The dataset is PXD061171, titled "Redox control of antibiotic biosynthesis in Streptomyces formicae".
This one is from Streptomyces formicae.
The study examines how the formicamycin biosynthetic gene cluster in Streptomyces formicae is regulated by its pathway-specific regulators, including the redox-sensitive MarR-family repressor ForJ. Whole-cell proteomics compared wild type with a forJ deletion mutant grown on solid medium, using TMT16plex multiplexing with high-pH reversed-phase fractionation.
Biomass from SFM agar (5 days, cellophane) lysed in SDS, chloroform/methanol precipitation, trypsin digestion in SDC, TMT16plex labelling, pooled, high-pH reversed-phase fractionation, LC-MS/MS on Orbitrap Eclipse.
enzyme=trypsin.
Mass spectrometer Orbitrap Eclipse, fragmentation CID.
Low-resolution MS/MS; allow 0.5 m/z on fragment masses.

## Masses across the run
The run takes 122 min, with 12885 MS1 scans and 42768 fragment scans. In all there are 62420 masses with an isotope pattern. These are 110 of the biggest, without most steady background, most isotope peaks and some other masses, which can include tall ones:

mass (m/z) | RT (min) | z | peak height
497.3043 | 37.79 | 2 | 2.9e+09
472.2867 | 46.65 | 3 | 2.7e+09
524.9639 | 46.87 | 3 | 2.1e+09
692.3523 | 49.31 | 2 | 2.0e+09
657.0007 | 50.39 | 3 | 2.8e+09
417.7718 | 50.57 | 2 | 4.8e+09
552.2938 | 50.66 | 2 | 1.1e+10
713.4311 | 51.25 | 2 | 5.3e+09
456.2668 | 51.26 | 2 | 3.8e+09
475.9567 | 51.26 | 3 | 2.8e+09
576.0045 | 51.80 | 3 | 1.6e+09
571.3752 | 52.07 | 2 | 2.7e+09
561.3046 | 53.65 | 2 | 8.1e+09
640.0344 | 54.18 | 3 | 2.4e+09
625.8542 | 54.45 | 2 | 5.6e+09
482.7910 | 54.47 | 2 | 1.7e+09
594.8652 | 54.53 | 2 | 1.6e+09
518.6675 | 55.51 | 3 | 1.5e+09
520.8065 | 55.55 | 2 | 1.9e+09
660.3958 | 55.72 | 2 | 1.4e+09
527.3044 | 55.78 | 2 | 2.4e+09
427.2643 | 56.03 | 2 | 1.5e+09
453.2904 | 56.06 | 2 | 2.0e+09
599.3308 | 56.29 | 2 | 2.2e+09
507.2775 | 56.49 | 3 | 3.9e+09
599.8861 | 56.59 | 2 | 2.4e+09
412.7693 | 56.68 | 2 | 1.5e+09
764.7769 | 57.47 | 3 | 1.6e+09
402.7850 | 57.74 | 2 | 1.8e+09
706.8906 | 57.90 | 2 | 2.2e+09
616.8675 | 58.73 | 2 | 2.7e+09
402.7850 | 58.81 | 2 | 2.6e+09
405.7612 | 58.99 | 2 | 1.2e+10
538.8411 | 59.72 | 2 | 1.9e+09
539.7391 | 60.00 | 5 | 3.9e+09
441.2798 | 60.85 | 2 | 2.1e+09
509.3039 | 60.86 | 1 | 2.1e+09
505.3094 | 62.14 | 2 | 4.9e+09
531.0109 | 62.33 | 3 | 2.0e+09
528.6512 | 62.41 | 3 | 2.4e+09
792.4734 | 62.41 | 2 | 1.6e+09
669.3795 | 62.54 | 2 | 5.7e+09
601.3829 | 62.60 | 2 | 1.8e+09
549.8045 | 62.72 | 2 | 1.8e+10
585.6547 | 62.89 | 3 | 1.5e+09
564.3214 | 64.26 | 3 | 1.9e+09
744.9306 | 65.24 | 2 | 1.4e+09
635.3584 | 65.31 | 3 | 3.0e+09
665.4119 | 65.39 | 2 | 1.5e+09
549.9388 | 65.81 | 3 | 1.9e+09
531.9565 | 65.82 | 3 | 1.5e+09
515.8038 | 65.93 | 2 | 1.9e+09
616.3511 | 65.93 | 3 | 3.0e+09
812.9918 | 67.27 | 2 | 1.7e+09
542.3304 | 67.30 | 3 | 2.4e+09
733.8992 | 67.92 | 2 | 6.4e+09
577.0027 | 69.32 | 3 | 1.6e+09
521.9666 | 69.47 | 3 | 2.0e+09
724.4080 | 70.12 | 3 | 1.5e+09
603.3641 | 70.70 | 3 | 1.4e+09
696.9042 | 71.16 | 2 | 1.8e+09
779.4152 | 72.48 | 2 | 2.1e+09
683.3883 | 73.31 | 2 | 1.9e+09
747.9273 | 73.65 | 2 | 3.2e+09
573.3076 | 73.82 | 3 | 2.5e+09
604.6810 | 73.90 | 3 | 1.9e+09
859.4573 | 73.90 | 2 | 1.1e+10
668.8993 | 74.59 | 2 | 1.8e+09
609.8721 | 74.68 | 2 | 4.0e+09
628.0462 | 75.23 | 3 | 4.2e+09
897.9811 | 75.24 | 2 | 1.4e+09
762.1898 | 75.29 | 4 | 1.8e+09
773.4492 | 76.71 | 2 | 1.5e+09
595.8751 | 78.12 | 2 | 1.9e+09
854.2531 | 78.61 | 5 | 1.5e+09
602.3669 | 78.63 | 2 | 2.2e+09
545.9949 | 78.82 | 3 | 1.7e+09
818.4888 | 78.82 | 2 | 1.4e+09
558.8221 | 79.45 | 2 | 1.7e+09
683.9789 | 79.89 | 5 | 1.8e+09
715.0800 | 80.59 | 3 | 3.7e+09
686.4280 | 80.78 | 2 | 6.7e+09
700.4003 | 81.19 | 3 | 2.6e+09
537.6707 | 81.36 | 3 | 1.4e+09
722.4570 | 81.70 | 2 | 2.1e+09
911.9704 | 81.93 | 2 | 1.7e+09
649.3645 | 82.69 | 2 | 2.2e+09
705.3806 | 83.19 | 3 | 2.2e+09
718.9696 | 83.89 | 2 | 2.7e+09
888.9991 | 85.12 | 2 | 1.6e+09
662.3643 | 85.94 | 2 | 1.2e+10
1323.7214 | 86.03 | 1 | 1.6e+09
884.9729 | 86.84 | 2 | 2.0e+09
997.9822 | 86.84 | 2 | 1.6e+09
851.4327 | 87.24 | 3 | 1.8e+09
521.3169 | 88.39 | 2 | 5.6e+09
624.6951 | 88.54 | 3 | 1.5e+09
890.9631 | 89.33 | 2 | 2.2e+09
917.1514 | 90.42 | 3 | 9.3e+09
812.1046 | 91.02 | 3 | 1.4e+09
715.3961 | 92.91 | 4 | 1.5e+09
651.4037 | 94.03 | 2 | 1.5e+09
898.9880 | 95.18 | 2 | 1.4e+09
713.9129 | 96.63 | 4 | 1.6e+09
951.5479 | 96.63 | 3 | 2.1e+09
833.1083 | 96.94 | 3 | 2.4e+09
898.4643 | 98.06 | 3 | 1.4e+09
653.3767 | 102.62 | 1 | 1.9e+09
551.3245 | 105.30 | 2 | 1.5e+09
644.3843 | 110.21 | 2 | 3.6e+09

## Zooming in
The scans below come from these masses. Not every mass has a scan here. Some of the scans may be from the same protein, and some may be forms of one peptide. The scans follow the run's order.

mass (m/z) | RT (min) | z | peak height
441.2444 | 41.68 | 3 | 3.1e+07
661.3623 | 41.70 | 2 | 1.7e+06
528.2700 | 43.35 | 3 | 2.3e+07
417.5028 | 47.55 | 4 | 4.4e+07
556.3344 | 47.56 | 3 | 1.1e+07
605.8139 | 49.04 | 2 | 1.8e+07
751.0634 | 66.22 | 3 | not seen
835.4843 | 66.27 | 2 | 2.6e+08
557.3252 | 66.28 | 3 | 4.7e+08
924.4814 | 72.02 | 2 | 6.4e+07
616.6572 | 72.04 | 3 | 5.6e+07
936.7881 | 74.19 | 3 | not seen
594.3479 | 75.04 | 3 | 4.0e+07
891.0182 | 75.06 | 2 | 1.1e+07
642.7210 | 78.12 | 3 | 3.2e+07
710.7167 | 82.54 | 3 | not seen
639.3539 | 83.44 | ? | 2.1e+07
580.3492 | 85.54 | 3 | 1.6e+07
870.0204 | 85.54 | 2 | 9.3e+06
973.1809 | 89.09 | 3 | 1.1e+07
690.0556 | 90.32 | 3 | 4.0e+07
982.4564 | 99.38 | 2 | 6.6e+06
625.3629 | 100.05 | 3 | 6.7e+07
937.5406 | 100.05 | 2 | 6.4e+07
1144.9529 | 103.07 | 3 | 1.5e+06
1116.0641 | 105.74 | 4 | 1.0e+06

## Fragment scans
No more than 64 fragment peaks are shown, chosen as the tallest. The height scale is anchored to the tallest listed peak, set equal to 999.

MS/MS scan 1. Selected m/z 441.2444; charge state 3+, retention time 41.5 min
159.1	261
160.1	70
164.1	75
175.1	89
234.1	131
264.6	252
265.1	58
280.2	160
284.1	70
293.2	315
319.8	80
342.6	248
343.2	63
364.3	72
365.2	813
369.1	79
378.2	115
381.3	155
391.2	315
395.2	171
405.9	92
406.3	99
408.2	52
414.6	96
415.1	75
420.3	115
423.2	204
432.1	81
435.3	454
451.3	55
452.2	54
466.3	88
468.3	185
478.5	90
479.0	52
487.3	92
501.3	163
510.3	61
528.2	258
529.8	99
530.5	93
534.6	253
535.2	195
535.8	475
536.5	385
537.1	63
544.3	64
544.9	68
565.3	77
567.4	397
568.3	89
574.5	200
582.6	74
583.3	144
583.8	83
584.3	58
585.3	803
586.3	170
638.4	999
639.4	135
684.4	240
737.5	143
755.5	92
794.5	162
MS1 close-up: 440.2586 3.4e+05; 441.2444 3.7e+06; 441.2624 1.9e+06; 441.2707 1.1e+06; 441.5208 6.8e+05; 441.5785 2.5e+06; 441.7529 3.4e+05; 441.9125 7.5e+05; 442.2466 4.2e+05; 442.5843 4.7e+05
Candidate: [TMTpro]-YVAVGHSER
Reliability: 99%
Fragment ions:
y1: 175.1
y4++: 264.6
y5++: 293.2
y6++: 342.6
y7++: 378.2
y3: 391.2
prec-H2O+++: 435.3
b6++: 466.3
b1: 468.3
y4: 528.2
b8-H2O++: 565.3
b2: 567.4
b2 13C: 568.3
b8++: 574.5
y5: 585.3
y5 13C: 586.3
b3: 638.4
b3 13C: 639.4
y6: 684.4
b4: 737.5
y7: 755.5
b5: 794.5

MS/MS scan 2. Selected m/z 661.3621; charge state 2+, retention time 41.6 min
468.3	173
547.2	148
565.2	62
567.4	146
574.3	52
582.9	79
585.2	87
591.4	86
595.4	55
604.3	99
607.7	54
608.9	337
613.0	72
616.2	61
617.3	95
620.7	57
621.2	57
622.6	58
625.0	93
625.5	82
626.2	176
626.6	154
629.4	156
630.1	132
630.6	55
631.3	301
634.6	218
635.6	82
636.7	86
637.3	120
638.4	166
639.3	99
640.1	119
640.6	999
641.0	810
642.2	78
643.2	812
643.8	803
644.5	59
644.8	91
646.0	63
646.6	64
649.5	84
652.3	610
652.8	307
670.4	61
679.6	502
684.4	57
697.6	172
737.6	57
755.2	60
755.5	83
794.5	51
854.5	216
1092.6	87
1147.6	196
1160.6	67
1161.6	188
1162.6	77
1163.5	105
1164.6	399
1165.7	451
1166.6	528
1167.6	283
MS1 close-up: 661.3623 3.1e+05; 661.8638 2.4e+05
Same neutral mass as scan 1, in a different charge state and at about the same time. Recurring here: that scan's b1, b2, b3, b4, b5, y5, y6 and y7.
Candidate: [TMTpro]-YVAVGHSER
Reliability: 75%
Fragment ions:
b1: 468.3
b2: 567.4
y5: 585.2
b3: 638.4
prec-H2O++: 652.3
y6: 684.4
b4: 737.6
y7: 755.5
b5: 794.5
y8: 854.5
b8: 1147.6

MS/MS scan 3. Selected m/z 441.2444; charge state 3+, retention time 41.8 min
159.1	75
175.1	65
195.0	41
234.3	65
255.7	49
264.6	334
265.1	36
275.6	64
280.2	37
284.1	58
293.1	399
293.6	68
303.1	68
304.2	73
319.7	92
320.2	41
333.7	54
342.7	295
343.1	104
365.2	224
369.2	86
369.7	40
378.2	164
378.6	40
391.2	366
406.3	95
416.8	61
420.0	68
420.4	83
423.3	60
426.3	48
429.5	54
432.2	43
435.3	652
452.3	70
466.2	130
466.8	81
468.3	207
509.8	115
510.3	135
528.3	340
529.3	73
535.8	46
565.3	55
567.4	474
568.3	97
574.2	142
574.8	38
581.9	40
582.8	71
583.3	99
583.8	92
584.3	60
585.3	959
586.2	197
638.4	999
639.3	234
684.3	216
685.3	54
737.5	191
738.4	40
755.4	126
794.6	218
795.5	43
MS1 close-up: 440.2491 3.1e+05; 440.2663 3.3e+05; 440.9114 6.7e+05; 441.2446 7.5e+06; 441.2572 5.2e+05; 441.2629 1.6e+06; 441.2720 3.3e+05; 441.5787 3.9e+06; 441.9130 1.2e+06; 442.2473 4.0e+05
Same precursor as scan 1 and at about the same time. Shared peaks include scan 1's y4, y4++, y5, y5++, y6, y6++, y7 and y7++.
Candidate: [TMTpro]-YVAVGHSER
Reliability: 99%
Fragment ions:
y1: 175.1
y4++: 264.6
y5++: 293.1
y2: 304.2
b3++: 319.7
y6++: 342.7
b4++ or y7-H2O++: 369.2
y7++: 378.2
y3: 391.2
prec-H2O+++: 435.3
b6++: 466.2
b1: 468.3
b7++: 509.8
y4: 528.3
y4 13C: 529.3
b2: 567.4
b2 13C: 568.3
b8++: 574.2
y5: 585.3
y5 13C: 586.2
b3: 638.4
b3 13C: 639.3
y6: 684.3
y6 13C: 685.3
b4: 737.5
b4 13C: 738.4
y7: 755.4
b5: 794.6
b5 13C: 795.5

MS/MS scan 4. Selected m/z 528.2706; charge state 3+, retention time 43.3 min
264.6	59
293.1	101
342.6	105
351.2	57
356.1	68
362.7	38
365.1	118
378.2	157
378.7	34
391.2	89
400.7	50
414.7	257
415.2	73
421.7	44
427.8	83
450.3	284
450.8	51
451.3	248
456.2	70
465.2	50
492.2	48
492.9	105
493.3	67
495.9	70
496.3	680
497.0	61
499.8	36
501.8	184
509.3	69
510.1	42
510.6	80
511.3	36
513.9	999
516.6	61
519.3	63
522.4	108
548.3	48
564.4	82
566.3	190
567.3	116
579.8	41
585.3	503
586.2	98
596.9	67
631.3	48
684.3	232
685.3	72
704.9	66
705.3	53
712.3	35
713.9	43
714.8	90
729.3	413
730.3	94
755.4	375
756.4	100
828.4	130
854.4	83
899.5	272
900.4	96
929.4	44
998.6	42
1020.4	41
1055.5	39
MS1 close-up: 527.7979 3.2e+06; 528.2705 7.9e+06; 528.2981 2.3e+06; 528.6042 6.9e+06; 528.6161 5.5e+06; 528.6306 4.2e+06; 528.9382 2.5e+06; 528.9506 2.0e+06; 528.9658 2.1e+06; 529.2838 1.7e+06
Relative to scan 1, this peptide measures about 261.08 Da heavier. The peaks in common include that scan's y3, y5, y5++, y6, y6++, y7 and y7++. Moved by the same mass: scan 1's b1 to 729.3 (b3 here), b2 to 828.4 (b4 here), b3 to 899.5 (b5 here), b4 to 998.6 (b6 here), b5 to 1055.5 (b7 here).
Candidate: [TMTpro]-C[Carbamidomethyl]TYVAVGHSER
Reliability: 99%
Fragment ions:
y5++: 293.1
y6++: 342.6
y7++: 378.2
y3: 391.2
b4++: 414.7
y8++: 427.8
b5++: 450.3
b1: 465.2
b6++: 499.8
y9++: 509.3
b7-H2O++: 519.3
prec-H2O+++: 522.4
b2-H2O: 548.3
b2: 566.3
y5: 585.3
y5 13C: 586.2
b8++: 596.9
y6: 684.3
y6 13C: 685.3
b10++: 704.9
b3: 729.3
b3 13C: 730.3
y7: 755.4
y7 13C: 756.4
b4: 828.4
y8: 854.4
b5: 899.5
b5 13C: 900.4
b6: 998.6
b7: 1055.5

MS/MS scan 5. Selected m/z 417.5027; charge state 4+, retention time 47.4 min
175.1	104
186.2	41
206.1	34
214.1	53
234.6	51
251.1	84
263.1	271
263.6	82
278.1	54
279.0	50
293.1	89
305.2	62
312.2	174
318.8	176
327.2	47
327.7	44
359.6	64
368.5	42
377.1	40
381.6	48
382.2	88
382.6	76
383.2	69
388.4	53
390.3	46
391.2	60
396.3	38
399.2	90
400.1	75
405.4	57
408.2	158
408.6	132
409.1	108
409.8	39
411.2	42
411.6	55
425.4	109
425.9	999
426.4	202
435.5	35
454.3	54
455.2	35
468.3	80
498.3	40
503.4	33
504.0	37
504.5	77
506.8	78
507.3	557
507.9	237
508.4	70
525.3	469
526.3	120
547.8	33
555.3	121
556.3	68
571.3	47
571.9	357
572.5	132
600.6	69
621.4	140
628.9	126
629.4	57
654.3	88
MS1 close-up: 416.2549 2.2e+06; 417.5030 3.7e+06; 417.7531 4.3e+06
Candidate: [TMTpro]-LK[TMTpro]YEGGVHR
Reliability: 99%
Fragment ions:
y1: 175.1
y5++: 263.1
y2: 312.2
a1: 390.3
y3: 411.2
b2++: 425.9
y4: 468.3
b3++: 507.3
y5: 525.3
y5 13C: 526.3
b4++: 571.9
b6++: 628.9
y6: 654.3

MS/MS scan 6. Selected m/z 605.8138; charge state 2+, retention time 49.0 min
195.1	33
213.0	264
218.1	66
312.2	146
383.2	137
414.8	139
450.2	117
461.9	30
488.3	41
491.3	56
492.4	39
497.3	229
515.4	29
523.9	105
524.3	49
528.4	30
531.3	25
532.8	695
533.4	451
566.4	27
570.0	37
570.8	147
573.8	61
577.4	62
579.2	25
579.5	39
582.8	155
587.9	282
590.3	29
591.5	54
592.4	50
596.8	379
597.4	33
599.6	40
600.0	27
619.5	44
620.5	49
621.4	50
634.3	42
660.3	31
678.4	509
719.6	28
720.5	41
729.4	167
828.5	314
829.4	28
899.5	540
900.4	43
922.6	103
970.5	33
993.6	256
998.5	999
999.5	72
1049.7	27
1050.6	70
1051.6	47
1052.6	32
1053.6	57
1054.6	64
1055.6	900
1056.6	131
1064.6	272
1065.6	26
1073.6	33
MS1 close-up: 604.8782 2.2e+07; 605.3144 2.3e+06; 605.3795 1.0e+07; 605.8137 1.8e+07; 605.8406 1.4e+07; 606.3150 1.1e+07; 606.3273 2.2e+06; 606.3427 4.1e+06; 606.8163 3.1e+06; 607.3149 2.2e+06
Against scan 4, this peptide measures about 372.18 Da lighter. The peaks in common include scan 4's b2, b3, b4, b5, b6 and b7. Shifted by that mass: scan 4's y5 to 213.0 (y2 here), y6 to 312.2 (y3 here), y7 to 383.2 (y4 here).
Candidate: [TMTpro]-C[Carbamidomethyl]TYVAVGH
Reliability: 99%
Fragment ions:
y2-H2O: 195.1
y2: 213.0
y3: 312.2
y4: 383.2
b2: 566.4
prec-H2O++: 596.8
b3: 729.4
b4: 828.5
b4 13C: 829.4
b5: 899.5
b5 13C: 900.4
a6: 970.5
b6: 998.5
b6 13C: 999.5
b7: 1055.6
b7 13C: 1056.6

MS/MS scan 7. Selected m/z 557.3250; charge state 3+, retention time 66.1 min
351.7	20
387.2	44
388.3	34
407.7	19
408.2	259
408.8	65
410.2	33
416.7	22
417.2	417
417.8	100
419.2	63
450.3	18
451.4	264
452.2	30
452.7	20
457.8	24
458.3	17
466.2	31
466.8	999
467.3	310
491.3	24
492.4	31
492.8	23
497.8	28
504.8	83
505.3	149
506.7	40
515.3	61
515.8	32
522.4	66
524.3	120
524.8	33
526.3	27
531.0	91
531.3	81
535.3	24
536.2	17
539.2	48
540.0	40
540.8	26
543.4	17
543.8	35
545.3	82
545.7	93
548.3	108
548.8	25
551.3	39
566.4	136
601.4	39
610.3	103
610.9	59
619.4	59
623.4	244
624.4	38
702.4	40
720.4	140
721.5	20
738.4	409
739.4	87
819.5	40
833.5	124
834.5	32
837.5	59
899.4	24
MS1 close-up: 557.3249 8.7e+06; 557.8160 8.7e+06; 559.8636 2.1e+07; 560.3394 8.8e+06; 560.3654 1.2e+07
Candidate: [TMTpro]-SVQTLVDGDK[TMTpro]
Reliability: 99%
Fragment ions:
b5-H2O++: 408.2
b5++: 417.2
y5++: 419.2
y1: 451.4
y1 13C: 452.2
b6++: 466.8
b2: 491.3
b7++: 524.3
y7++: 526.3
y2-H2O: 548.3
y2: 566.4
b9++: 610.3
b3: 619.4
y3: 623.4
y3 13C: 624.4
b4-H2O: 702.4
b4: 720.4
b4 13C: 721.5
y4: 738.4
y4 13C: 739.4
b5: 833.5
b5 13C: 834.5
y5: 837.5

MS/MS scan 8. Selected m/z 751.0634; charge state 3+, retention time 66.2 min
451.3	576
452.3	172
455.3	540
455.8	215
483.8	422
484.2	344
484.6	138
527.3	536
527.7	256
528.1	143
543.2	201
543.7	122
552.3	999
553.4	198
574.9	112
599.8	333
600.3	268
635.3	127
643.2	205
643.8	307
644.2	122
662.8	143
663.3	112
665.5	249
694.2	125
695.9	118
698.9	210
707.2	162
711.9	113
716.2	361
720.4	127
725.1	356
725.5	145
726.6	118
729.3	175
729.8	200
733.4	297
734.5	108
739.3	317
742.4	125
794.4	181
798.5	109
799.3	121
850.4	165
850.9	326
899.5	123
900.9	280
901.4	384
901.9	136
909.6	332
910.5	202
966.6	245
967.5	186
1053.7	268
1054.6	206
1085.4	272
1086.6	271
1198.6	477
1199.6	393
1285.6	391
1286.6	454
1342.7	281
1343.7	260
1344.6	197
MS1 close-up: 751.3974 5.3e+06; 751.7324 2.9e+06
Candidate: [TMTpro]-DSGAYTGEISGPM[Oxidation]LTK[TMTpro]
Reliability: 99%
Fragment ions:
y1: 451.3
y1 13C: 452.3
y5++: 455.3
y6++: 483.8
y7++: 527.3
b8++: 543.2
y2: 552.3
y2 13C: 553.4
b9++: 599.8
b4: 635.3
b10++: 643.8
y3: 665.5
b12++: 720.4
b5: 798.5
b14++: 850.4
b6: 899.5
b15++: 901.4
y5: 909.6
y5 13C: 910.5
y6: 966.6
y6 13C: 967.5
y7: 1053.7
y7 13C: 1054.6
b8: 1085.4
b9: 1198.6
b9 13C: 1199.6
b10: 1285.6
b11: 1342.7
b11 13C: 1343.7

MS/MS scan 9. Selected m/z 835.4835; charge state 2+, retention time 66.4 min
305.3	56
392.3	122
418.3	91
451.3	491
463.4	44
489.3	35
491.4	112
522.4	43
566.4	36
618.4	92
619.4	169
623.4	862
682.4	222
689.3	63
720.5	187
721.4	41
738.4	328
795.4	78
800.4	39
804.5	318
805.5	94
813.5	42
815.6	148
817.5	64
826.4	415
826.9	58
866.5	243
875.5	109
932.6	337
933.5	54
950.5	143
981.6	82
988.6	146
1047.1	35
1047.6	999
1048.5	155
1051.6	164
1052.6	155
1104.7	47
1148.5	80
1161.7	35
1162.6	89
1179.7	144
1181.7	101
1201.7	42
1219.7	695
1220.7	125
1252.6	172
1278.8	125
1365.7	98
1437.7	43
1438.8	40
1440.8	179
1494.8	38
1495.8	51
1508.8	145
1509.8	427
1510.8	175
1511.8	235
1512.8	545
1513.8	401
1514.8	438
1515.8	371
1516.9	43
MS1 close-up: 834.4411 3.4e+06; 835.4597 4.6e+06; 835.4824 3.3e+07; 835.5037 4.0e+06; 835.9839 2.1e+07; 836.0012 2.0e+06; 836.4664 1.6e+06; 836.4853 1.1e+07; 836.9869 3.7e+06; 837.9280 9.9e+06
Same neutral mass as scan 7, in a different charge state and at about the same time. The peaks in common include scan 7's b2, b3, b4, y1, y2, y3 and y4.
Candidate: [TMTpro]-SVQTLVDGDK[TMTpro]
Reliability: 99%
Fragment ions:
b1: 392.3
y1: 451.3
a2: 463.4
b2: 491.4
y2: 566.4
b3: 619.4
y3: 623.4
b4: 720.5
y4: 738.4
b5-H2O: 815.6
prec-H2O++: 826.4
b6: 932.6
y6: 950.5
b7: 1047.6
b7 13C: 1048.5
y7: 1051.6
b8: 1104.7
y8-H2O: 1161.7
y8-NH3: 1162.6
y8: 1179.7
b9-H2O: 1201.7
b9: 1219.7
b9 13C: 1220.7
y9: 1278.8

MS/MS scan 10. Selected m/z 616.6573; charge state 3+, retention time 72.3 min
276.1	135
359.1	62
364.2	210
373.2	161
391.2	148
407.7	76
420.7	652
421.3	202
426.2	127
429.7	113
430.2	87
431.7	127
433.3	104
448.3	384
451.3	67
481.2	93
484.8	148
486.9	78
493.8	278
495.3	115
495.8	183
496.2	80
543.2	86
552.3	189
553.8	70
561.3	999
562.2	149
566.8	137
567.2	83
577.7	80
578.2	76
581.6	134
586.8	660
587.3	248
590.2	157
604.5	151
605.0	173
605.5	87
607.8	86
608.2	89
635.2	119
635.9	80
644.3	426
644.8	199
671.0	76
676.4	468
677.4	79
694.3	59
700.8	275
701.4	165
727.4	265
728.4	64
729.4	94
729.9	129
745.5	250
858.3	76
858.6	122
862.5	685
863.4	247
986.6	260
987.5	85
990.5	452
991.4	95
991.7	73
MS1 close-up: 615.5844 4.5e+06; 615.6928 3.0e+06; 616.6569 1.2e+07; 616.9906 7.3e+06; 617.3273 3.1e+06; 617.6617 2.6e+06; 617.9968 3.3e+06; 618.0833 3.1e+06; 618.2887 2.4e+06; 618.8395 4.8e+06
Candidate: [TMTpro]-QQPSLQWDLGDTR
Reliability: 99%
Fragment ions:
y2: 276.1
y3-H2O: 373.2
y3: 391.2
y4-H2O: 430.2
y7++: 431.7
b1: 433.3
y4: 448.3
b6-H2O++: 484.8
y8-H2O++: 486.9
b6++: 493.8
y8++: 495.8
y9++: 552.3
y5 or b2: 561.3
b7++: 586.8
y11++ or b8++: 644.3
y6: 676.4
y6 13C: 677.4
b9++: 700.8
b4-H2O: 727.4
b10++: 729.4
b4: 745.5
b5: 858.6
y7: 862.5
y7 13C: 863.4
b6: 986.6
b6 13C: 987.5
y8: 990.5
y8 13C: 991.4

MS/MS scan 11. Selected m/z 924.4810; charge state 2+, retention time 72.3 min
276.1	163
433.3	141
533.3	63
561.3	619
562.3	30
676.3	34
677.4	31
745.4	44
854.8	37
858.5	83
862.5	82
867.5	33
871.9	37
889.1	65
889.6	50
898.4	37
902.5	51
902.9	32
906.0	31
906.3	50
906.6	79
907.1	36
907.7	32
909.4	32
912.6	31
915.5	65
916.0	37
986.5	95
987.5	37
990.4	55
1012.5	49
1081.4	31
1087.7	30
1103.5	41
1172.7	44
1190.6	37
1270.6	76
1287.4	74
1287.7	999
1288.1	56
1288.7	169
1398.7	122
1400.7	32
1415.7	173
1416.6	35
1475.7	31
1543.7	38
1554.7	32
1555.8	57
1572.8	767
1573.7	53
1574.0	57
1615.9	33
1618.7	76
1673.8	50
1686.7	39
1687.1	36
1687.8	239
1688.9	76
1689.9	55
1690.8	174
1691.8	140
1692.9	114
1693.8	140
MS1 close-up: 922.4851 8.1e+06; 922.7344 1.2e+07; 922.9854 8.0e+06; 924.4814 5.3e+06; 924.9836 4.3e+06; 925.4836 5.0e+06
The same neutral mass as scan 10, at another charge and at about the same time. Recurring here: scan 10's b1, b4, b5, b6, y2, y6, y7 and y8.
Candidate: [TMTpro]-QQPSLQWDLGDTR
Reliability: 99%
Fragment ions:
y2: 276.1
b1: 433.3
a2: 533.3
y5 or b2: 561.3
y6: 676.3
b4: 745.4
b5: 858.5
y7: 862.5
prec-H2O++: 915.5
b6: 986.5
b6 13C: 987.5
y8: 990.4
y9: 1103.5
b7: 1172.7
y10: 1190.6
y11 or b8: 1287.7
y12-NH3: 1398.7
b9: 1400.7
y12: 1415.7
y12 13C: 1416.6
b11-H2O: 1554.7
b11-NH3: 1555.8
b11: 1572.8
b11 13C: 1573.7
b12: 1673.8

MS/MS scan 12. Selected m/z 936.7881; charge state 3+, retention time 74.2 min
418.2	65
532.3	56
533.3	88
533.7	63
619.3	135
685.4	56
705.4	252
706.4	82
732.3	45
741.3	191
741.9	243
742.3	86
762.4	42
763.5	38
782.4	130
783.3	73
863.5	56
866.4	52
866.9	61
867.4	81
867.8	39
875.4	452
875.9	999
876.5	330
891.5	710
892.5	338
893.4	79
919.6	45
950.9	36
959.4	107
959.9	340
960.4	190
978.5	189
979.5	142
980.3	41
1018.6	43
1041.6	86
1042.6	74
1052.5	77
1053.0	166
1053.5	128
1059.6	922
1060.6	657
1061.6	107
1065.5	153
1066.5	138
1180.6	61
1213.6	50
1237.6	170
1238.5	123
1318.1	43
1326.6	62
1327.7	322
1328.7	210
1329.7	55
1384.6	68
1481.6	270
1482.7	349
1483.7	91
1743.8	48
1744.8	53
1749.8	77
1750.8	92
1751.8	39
Candidate: [TMTpro]-LTADGEPAPGNPFGDSPVYSYGHR
Reliability: 99%
Fragment ions:
b1: 418.2
y4: 532.3
y5: 619.3
b4: 705.4
b4 13C: 706.4
y13-H2O++: 732.3
y13++: 741.3
b5: 762.4
y6: 782.4
y6 13C: 783.3
y16-H2O++: 866.4
y16++: 875.9
b6: 891.5
b6 13C: 892.5
y18++: 959.9
y8: 978.5
y8 13C: 979.5
b8-H2O: 1041.6
y20++: 1053.0
b8: 1059.6
b8 13C: 1060.6
y9: 1065.5
y10: 1180.6
b10: 1213.6
y11: 1237.6
y11 13C: 1238.5
b11: 1327.7
b11 13C: 1328.7
y12: 1384.6
y13: 1481.6
b15: 1743.8
b15 13C: 1744.8
y16: 1749.8
y16 13C: 1750.8

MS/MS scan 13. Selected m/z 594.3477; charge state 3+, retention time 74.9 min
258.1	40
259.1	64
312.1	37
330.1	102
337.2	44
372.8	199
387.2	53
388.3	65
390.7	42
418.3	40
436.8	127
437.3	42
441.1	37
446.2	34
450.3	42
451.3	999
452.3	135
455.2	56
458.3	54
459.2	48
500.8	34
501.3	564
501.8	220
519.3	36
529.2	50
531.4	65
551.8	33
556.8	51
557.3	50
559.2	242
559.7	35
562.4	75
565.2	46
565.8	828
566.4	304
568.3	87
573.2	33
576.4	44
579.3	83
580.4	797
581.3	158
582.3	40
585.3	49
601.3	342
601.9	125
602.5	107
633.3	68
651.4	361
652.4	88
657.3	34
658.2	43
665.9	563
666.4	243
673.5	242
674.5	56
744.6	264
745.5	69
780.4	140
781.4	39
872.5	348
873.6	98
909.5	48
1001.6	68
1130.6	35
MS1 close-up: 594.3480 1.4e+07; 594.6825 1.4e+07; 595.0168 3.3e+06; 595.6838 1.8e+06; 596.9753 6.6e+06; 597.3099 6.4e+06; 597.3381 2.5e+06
Candidate: [TMTpro]-LLAAAQEEAEK[TMTpro]
Reliability: 99%
Fragment ions:
b5++: 372.8
b1: 418.3
b6++: 436.8
y1: 451.3
y1 13C: 452.3
y5++: 455.2
b7++: 501.3
y6++: 519.3
b2: 531.4
y2-H2O: 562.4
b8++: 565.8
y2: 580.4
y2 13C: 581.3
b9++: 601.3
y3: 651.4
y3 13C: 652.4
b10++: 665.9
b4: 673.5
b4 13C: 674.5
b5: 744.6
b5 13C: 745.5
y4: 780.4
y4 13C: 781.4
b6: 872.5
b6 13C: 873.6
y5: 909.5
b7: 1001.6
b8: 1130.6

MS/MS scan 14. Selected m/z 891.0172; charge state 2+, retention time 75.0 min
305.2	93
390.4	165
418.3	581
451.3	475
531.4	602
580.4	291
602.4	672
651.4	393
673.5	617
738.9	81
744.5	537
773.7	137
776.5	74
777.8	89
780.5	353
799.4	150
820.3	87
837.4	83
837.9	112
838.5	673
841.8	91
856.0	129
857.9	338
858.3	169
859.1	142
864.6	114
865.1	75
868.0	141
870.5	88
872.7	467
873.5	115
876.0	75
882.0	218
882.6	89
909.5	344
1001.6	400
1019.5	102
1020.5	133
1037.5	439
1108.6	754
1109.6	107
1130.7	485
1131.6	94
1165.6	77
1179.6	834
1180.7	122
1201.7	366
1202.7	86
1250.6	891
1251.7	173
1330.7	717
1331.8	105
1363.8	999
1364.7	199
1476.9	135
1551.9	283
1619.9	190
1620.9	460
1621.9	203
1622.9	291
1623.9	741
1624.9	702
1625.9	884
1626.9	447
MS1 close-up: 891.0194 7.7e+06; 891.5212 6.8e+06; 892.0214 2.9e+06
Same neutral mass as scan 13, in a different charge state and at about the same time. The peaks in common include that scan's b6, b7, b8, y1, y2, y3, y4 and y5.
Candidate: [TMTpro]-LLAAAQEEAEK[TMTpro]
Reliability: 99%
Fragment ions:
a1: 390.4
b1: 418.3
y1: 451.3
b2: 531.4
y2: 580.4
b3: 602.4
y3: 651.4
b4: 673.5
b5: 744.5
y4: 780.5
b6: 872.7
prec-H2O++: 882.0
y5: 909.5
b7: 1001.6
y6-NH3: 1020.5
y6: 1037.5
y7: 1108.6
y7 13C: 1109.6
b8: 1130.7
b8 13C: 1131.6
y8: 1179.6
y8 13C: 1180.7
b9: 1201.7
b9 13C: 1202.7
y9: 1250.6
y9 13C: 1251.7
b10: 1330.7
b10 13C: 1331.8
y10: 1363.8
y10 13C: 1364.7

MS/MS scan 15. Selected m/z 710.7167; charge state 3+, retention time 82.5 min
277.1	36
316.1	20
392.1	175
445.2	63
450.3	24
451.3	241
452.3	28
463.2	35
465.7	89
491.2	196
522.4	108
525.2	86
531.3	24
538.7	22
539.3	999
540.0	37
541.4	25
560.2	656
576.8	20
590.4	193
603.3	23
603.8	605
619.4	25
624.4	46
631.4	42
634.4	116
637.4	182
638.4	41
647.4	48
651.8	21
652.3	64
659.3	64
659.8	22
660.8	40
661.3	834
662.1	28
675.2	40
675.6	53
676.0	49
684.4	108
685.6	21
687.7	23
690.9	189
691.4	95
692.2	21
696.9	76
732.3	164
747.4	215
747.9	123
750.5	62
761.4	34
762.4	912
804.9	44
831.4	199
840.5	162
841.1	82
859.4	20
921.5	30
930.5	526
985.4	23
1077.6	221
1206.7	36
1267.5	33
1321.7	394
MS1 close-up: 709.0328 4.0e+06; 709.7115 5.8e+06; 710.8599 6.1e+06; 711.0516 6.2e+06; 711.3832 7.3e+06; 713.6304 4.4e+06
Candidate: [TMTpro]-AFTPEAC[Carbamidomethyl]ADLLDAK[TMTpro]
Reliability: 90%
Fragment ions:
y1: 451.3
y1 13C: 452.3
y2: 522.4
y7++: 525.2
b7++: 541.4
b8++: 576.8
y3-H2O: 619.4
b3: 624.4
b9++: 634.4
y3: 637.4
y3 13C: 638.4
b10++: 690.9
b11++: 747.4
y4: 750.5
b13-H2O++: 831.4
b13++: 840.5
b6: 921.5
b9: 1267.5

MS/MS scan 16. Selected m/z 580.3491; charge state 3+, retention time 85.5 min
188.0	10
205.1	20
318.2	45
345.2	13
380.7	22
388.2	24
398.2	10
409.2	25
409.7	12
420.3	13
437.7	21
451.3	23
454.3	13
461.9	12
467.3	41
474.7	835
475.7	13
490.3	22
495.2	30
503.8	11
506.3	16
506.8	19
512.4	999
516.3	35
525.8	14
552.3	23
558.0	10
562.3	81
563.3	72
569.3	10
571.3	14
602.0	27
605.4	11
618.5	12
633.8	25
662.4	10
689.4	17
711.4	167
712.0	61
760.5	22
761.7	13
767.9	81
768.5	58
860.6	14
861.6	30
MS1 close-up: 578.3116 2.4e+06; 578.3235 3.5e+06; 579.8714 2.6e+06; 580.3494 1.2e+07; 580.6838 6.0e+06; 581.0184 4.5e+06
Candidate: [TMTpro]-TVLAAGGDK[TMTpro]LW
Reliability: 90%
Fragment ions:
y1: 205.1
y2: 318.2
b5++: 380.7
b6++: 409.2
b7++: 437.7
y6++: 490.3
b8++: 495.2
y8-H2O++: 552.3
b9++: 711.4
b5: 760.5
b10++: 767.9

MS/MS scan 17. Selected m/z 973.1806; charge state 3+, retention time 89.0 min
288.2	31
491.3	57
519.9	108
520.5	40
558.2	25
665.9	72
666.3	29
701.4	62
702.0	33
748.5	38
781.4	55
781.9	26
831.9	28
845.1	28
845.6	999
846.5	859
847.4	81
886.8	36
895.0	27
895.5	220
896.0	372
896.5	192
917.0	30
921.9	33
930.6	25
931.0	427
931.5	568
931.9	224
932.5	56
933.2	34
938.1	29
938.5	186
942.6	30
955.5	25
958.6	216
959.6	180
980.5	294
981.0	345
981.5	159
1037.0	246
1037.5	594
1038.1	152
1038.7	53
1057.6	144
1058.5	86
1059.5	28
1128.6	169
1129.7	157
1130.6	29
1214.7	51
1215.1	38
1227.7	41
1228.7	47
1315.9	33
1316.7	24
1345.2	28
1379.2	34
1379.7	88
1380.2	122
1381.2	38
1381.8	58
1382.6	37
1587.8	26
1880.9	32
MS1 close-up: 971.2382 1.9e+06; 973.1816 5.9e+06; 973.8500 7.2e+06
Candidate: [TMTpro]-ADK[TMTpro]DYEAC[Carbamidomethyl]EVAVLPPFTDLR
Reliability: 99%
Fragment ions:
y2: 288.2
b2: 491.3
b4++: 519.9
b6++: 665.9
b7++: 701.4
y6: 748.5
b8++: 781.4
y7: 845.6
b10++ or a3: 895.5
b11++: 931.0
y8: 958.6
b12++: 980.5
b13++: 1037.0
y9: 1057.6
y9 13C: 1058.5
y10: 1128.6
y11: 1227.7
b18++: 1315.9
y14: 1587.8

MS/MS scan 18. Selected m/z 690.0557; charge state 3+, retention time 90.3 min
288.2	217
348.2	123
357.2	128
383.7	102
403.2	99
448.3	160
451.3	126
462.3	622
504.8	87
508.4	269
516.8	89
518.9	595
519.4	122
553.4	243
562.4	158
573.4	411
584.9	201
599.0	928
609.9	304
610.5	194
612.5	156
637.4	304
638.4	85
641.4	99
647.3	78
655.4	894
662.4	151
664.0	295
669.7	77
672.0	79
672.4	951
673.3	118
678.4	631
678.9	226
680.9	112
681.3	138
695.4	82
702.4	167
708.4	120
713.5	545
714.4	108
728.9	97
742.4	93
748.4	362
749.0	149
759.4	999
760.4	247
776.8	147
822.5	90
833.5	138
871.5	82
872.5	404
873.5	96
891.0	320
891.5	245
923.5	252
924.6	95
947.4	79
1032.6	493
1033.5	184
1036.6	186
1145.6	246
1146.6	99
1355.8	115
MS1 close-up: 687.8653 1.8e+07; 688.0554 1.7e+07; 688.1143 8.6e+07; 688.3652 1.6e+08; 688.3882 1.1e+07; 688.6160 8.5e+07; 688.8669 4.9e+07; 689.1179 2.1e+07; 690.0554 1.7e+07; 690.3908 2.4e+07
Candidate: [TMTpro]-HGLTPILC[Carbamidomethyl]IGEGLDIR
Reliability: 99%
Fragment ions:
y2: 288.2
b4++: 357.2
y3: 403.2
b6++: 462.3
y9++: 516.8
b7++: 518.9
y5: 573.4
b8++: 599.0
b3: 612.5
b9++: 655.4
y12++: 678.4
b4-H2O: 695.4
y6: 702.4
b4: 713.5
b4 13C: 714.4
y13++: 728.9
b11++: 748.4
y7: 759.4
y7 13C: 760.4
b13++: 833.5
y8: 872.5
y8 13C: 873.5
b14++: 891.0
b6: 923.5
b6 13C: 924.6
b15++: 947.4
y9: 1032.6
y9 13C: 1033.5
b7: 1036.6
y10: 1145.6
y10 13C: 1146.6
y12: 1355.8

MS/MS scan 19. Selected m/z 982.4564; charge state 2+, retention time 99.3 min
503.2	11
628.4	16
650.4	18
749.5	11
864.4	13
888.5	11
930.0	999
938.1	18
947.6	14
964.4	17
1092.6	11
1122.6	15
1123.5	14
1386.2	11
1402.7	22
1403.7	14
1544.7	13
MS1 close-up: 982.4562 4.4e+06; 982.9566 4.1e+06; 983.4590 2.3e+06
Candidate: not identified

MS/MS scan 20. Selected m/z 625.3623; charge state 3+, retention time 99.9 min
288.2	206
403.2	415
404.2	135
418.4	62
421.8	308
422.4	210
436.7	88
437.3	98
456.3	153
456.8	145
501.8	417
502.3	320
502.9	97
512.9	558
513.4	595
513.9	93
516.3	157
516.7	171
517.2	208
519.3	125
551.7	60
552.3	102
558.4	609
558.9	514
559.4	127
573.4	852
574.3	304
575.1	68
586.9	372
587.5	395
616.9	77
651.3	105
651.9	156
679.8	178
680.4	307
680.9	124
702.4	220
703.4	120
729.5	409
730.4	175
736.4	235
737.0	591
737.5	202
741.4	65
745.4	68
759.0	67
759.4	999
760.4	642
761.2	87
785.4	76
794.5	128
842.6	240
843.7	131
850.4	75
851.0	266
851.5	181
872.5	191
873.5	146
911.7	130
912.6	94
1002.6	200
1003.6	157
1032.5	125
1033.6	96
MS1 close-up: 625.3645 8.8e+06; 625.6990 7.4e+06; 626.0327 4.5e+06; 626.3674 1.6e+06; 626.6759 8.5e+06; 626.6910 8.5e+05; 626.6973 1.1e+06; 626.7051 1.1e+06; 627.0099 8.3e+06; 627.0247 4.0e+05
Against scan 18, the neutral mass is about 194.08 Da lighter. Recurring here: scan 18's y2, y3, y6, y7, y8, y9 and y9++. Moved by the same mass, divided by the ion's charge: that scan's b3 to 418.4 (b1 here), b4 to 519.3 (b2 here), b6 to 729.5 (b4 here), b7 to 842.6 (b5 here), b9++ to 558.4 (b7++ here).
Candidate: [TMTpro]-LTPILC[Carbamidomethyl]IGEGLDIR
Reliability: 99%
Fragment ions:
y2: 288.2
y3: 403.2
y3 13C: 404.2
b1: 418.4
y8++: 436.7
y4: 516.3
y9++: 517.2
b2: 519.3
b7++: 558.4
y5 or y10++: 573.4
b8++: 586.9
b9++: 651.3
b10++: 680.4
y6: 702.4
y6 13C: 703.4
b4: 729.5
b4 13C: 730.4
b11++: 736.4
y7-H2O: 741.4
y7: 759.4
y7 13C: 760.4
b5: 842.6
b5 13C: 843.7
b13++: 851.0
y8: 872.5
b6: 1002.6
b6 13C: 1003.6
y9: 1032.5
y9 13C: 1033.6

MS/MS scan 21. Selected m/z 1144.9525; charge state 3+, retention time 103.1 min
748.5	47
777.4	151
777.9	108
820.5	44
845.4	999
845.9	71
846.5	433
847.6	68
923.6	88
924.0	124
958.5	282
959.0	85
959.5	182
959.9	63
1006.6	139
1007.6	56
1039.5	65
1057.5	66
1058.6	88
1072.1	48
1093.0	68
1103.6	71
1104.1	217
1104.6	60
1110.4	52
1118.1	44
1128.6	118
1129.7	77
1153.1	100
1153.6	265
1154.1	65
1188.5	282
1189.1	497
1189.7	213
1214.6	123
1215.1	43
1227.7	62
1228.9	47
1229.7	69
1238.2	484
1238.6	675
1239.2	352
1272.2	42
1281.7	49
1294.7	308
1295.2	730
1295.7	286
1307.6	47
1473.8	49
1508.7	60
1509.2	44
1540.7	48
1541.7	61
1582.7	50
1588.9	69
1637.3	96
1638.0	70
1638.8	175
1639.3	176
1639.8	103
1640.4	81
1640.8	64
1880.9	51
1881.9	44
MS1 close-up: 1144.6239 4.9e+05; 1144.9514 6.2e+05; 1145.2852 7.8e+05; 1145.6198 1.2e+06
Against scan 17, the neutral mass is about 515.32 Da heavier. The peaks in common include that scan's y6, y7, y8, y9, y10 and y11. Shifted by that mass, divided by the ion's charge: that scan's b2 to 1006.6 (b7 here), b4++ to 777.4 (b9++ here), b6++ to 924.0 (b11++ here), b7++ to 959.0 (b12++ here), b11++ to 1189.1 (b16++ here).
Candidate: [TMTpro]-LAFALADK[TMTpro]DYEAC[Carbamidomethyl]EVAVLPPFTDLR
Reliability: 99%
Fragment ions:
y6: 748.5
b9++: 777.4
b5: 820.5
y7: 845.4
b11++: 924.0
y8: 958.5
b12++: 959.0
b7: 1006.6
b7 13C: 1007.6
y9: 1057.5
b14++: 1103.6
y10: 1128.6
y10 13C: 1129.7
b15++: 1153.6
b16++: 1189.1
y18++: 1214.6
y11: 1227.7
b17++: 1238.6
b18++: 1295.2

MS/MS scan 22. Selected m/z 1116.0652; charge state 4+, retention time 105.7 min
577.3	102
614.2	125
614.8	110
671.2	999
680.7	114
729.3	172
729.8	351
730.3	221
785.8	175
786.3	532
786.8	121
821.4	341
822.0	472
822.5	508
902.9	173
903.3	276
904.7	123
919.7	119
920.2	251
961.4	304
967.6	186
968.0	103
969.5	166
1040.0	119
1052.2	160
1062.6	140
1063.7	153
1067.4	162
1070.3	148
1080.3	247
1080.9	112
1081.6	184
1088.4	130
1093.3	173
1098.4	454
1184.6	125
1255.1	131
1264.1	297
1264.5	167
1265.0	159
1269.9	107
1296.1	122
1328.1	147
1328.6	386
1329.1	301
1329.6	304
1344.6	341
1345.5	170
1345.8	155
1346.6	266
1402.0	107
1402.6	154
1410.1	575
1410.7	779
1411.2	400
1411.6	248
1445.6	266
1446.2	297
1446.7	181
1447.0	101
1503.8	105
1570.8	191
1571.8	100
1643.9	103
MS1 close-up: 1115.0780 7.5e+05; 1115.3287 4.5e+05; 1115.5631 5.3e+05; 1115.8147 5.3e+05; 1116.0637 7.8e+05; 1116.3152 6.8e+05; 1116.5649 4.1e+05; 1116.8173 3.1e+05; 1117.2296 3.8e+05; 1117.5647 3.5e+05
Candidate: [TMTpro]-DLPAEQAESIVIAYEPVWAIGTGEVATPEDAQEVC[Carbamidomethyl]GAIR as its M+2 isotope
Reliability: 60%
Fragment ions:
y24++: 1264.1
y25++: 1328.1
y12: 1344.6
y12 13C: 1345.5
y26++: 1410.1
y13: 1445.6
b12: 1570.8
b12 13C: 1571.8

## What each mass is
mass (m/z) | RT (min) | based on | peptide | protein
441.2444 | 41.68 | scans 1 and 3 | [TMTpro]-YVAVGHSER | tpiA
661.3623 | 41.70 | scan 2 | [TMTpro]-YVAVGHSER (uncertain) | tpiA, if the peptide is right
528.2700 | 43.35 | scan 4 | [TMTpro]-C[Carbamidomethyl]TYVAVGHSER | tpiA
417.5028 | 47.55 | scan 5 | [TMTpro]-LK[TMTpro]YEGGVHR | prfA
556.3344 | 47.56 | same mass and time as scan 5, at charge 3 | [TMTpro]-LK[TMTpro]YEGGVHR | prfA
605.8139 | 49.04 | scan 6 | [TMTpro]-C[Carbamidomethyl]TYVAVGH | tpiA
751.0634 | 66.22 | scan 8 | [TMTpro]-DSGAYTGEISGPM[Oxidation]LTK[TMTpro] | tpiA
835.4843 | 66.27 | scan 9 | [TMTpro]-SVQTLVDGDK[TMTpro] | tpiA
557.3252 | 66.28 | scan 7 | [TMTpro]-SVQTLVDGDK[TMTpro] | tpiA
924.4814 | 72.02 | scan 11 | [TMTpro]-QQPSLQWDLGDTR | Putative threonylcarbamoyl-AMP synthase (A0A291QG09)
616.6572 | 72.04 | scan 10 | [TMTpro]-QQPSLQWDLGDTR | Putative threonylcarbamoyl-AMP synthase (A0A291QG09)
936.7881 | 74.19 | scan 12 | [TMTpro]-LTADGEPAPGNPFGDSPVYSYGHR | Glucose/Sorbosone dehydrogenase domain-containing protein (A0A291QGX3)
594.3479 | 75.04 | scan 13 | [TMTpro]-LLAAAQEEAEK[TMTpro] | prfA
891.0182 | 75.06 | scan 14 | [TMTpro]-LLAAAQEEAEK[TMTpro] | prfA
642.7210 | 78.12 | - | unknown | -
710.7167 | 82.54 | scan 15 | [TMTpro]-AFTPEAC[Carbamidomethyl]ADLLDAK[TMTpro] | Putative threonylcarbamoyl-AMP synthase (A0A291QG09)
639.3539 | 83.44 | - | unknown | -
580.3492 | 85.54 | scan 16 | [TMTpro]-TVLAAGGDK[TMTpro]LW | Glucose/Sorbosone dehydrogenase domain-containing protein (A0A291QGX3)
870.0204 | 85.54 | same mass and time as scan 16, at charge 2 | [TMTpro]-TVLAAGGDK[TMTpro]LW | Glucose/Sorbosone dehydrogenase domain-containing protein (A0A291QGX3)
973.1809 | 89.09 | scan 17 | [TMTpro]-ADK[TMTpro]DYEAC[Carbamidomethyl]EVAVLPPFTDLR | tpiA
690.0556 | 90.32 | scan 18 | [TMTpro]-HGLTPILC[Carbamidomethyl]IGEGLDIR | tpiA
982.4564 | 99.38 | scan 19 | unknown | -
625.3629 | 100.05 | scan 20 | [TMTpro]-LTPILC[Carbamidomethyl]IGEGLDIR | tpiA
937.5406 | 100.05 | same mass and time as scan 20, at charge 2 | [TMTpro]-LTPILC[Carbamidomethyl]IGEGLDIR | tpiA
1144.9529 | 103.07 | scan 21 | [TMTpro]-LAFALADK[TMTpro]DYEAC[Carbamidomethyl]EVAVLPPFTDLR | tpiA
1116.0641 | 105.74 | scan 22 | [TMTpro]-DLPAEQAESIVIAYEPVWAIGTGEVATPEDAQEVC[Carbamidomethyl]GAIR as its M+2 isotope (uncertain) | tpiA, if the peptide is right

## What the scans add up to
- Scans 1, 3, 4, 6, 7, 8, 9, 17, 18, 20 and 21: 9 peptides of Triosephosphate isomerase (tpiA, A0A291Q5X7). These scans cover residues 31-65, 79-94, 97-107 and 128-143 of its 261 residues. Scans 2 and 22 may belong here too.
- Scans 5, 13 and 14: 2 peptides of Peptide chain release factor 1 (prfA, A0A291QG51). These scans cover residues 178-186 and 280-290 of its 358 residues.
- Scans 10, 11 and 15: 2 peptides of Putative threonylcarbamoyl-AMP synthase (KY5_5480, A0A291QG09). These scans cover residues 44-57 and 104-116 of its 215 residues.
- Scans 12 and 16: 2 peptides of Glucose/Sorbosone dehydrogenase domain-containing protein (KY5_5667c, A0A291QGX3). These scans cover residues 210-233 and 343-353 of its 378 residues.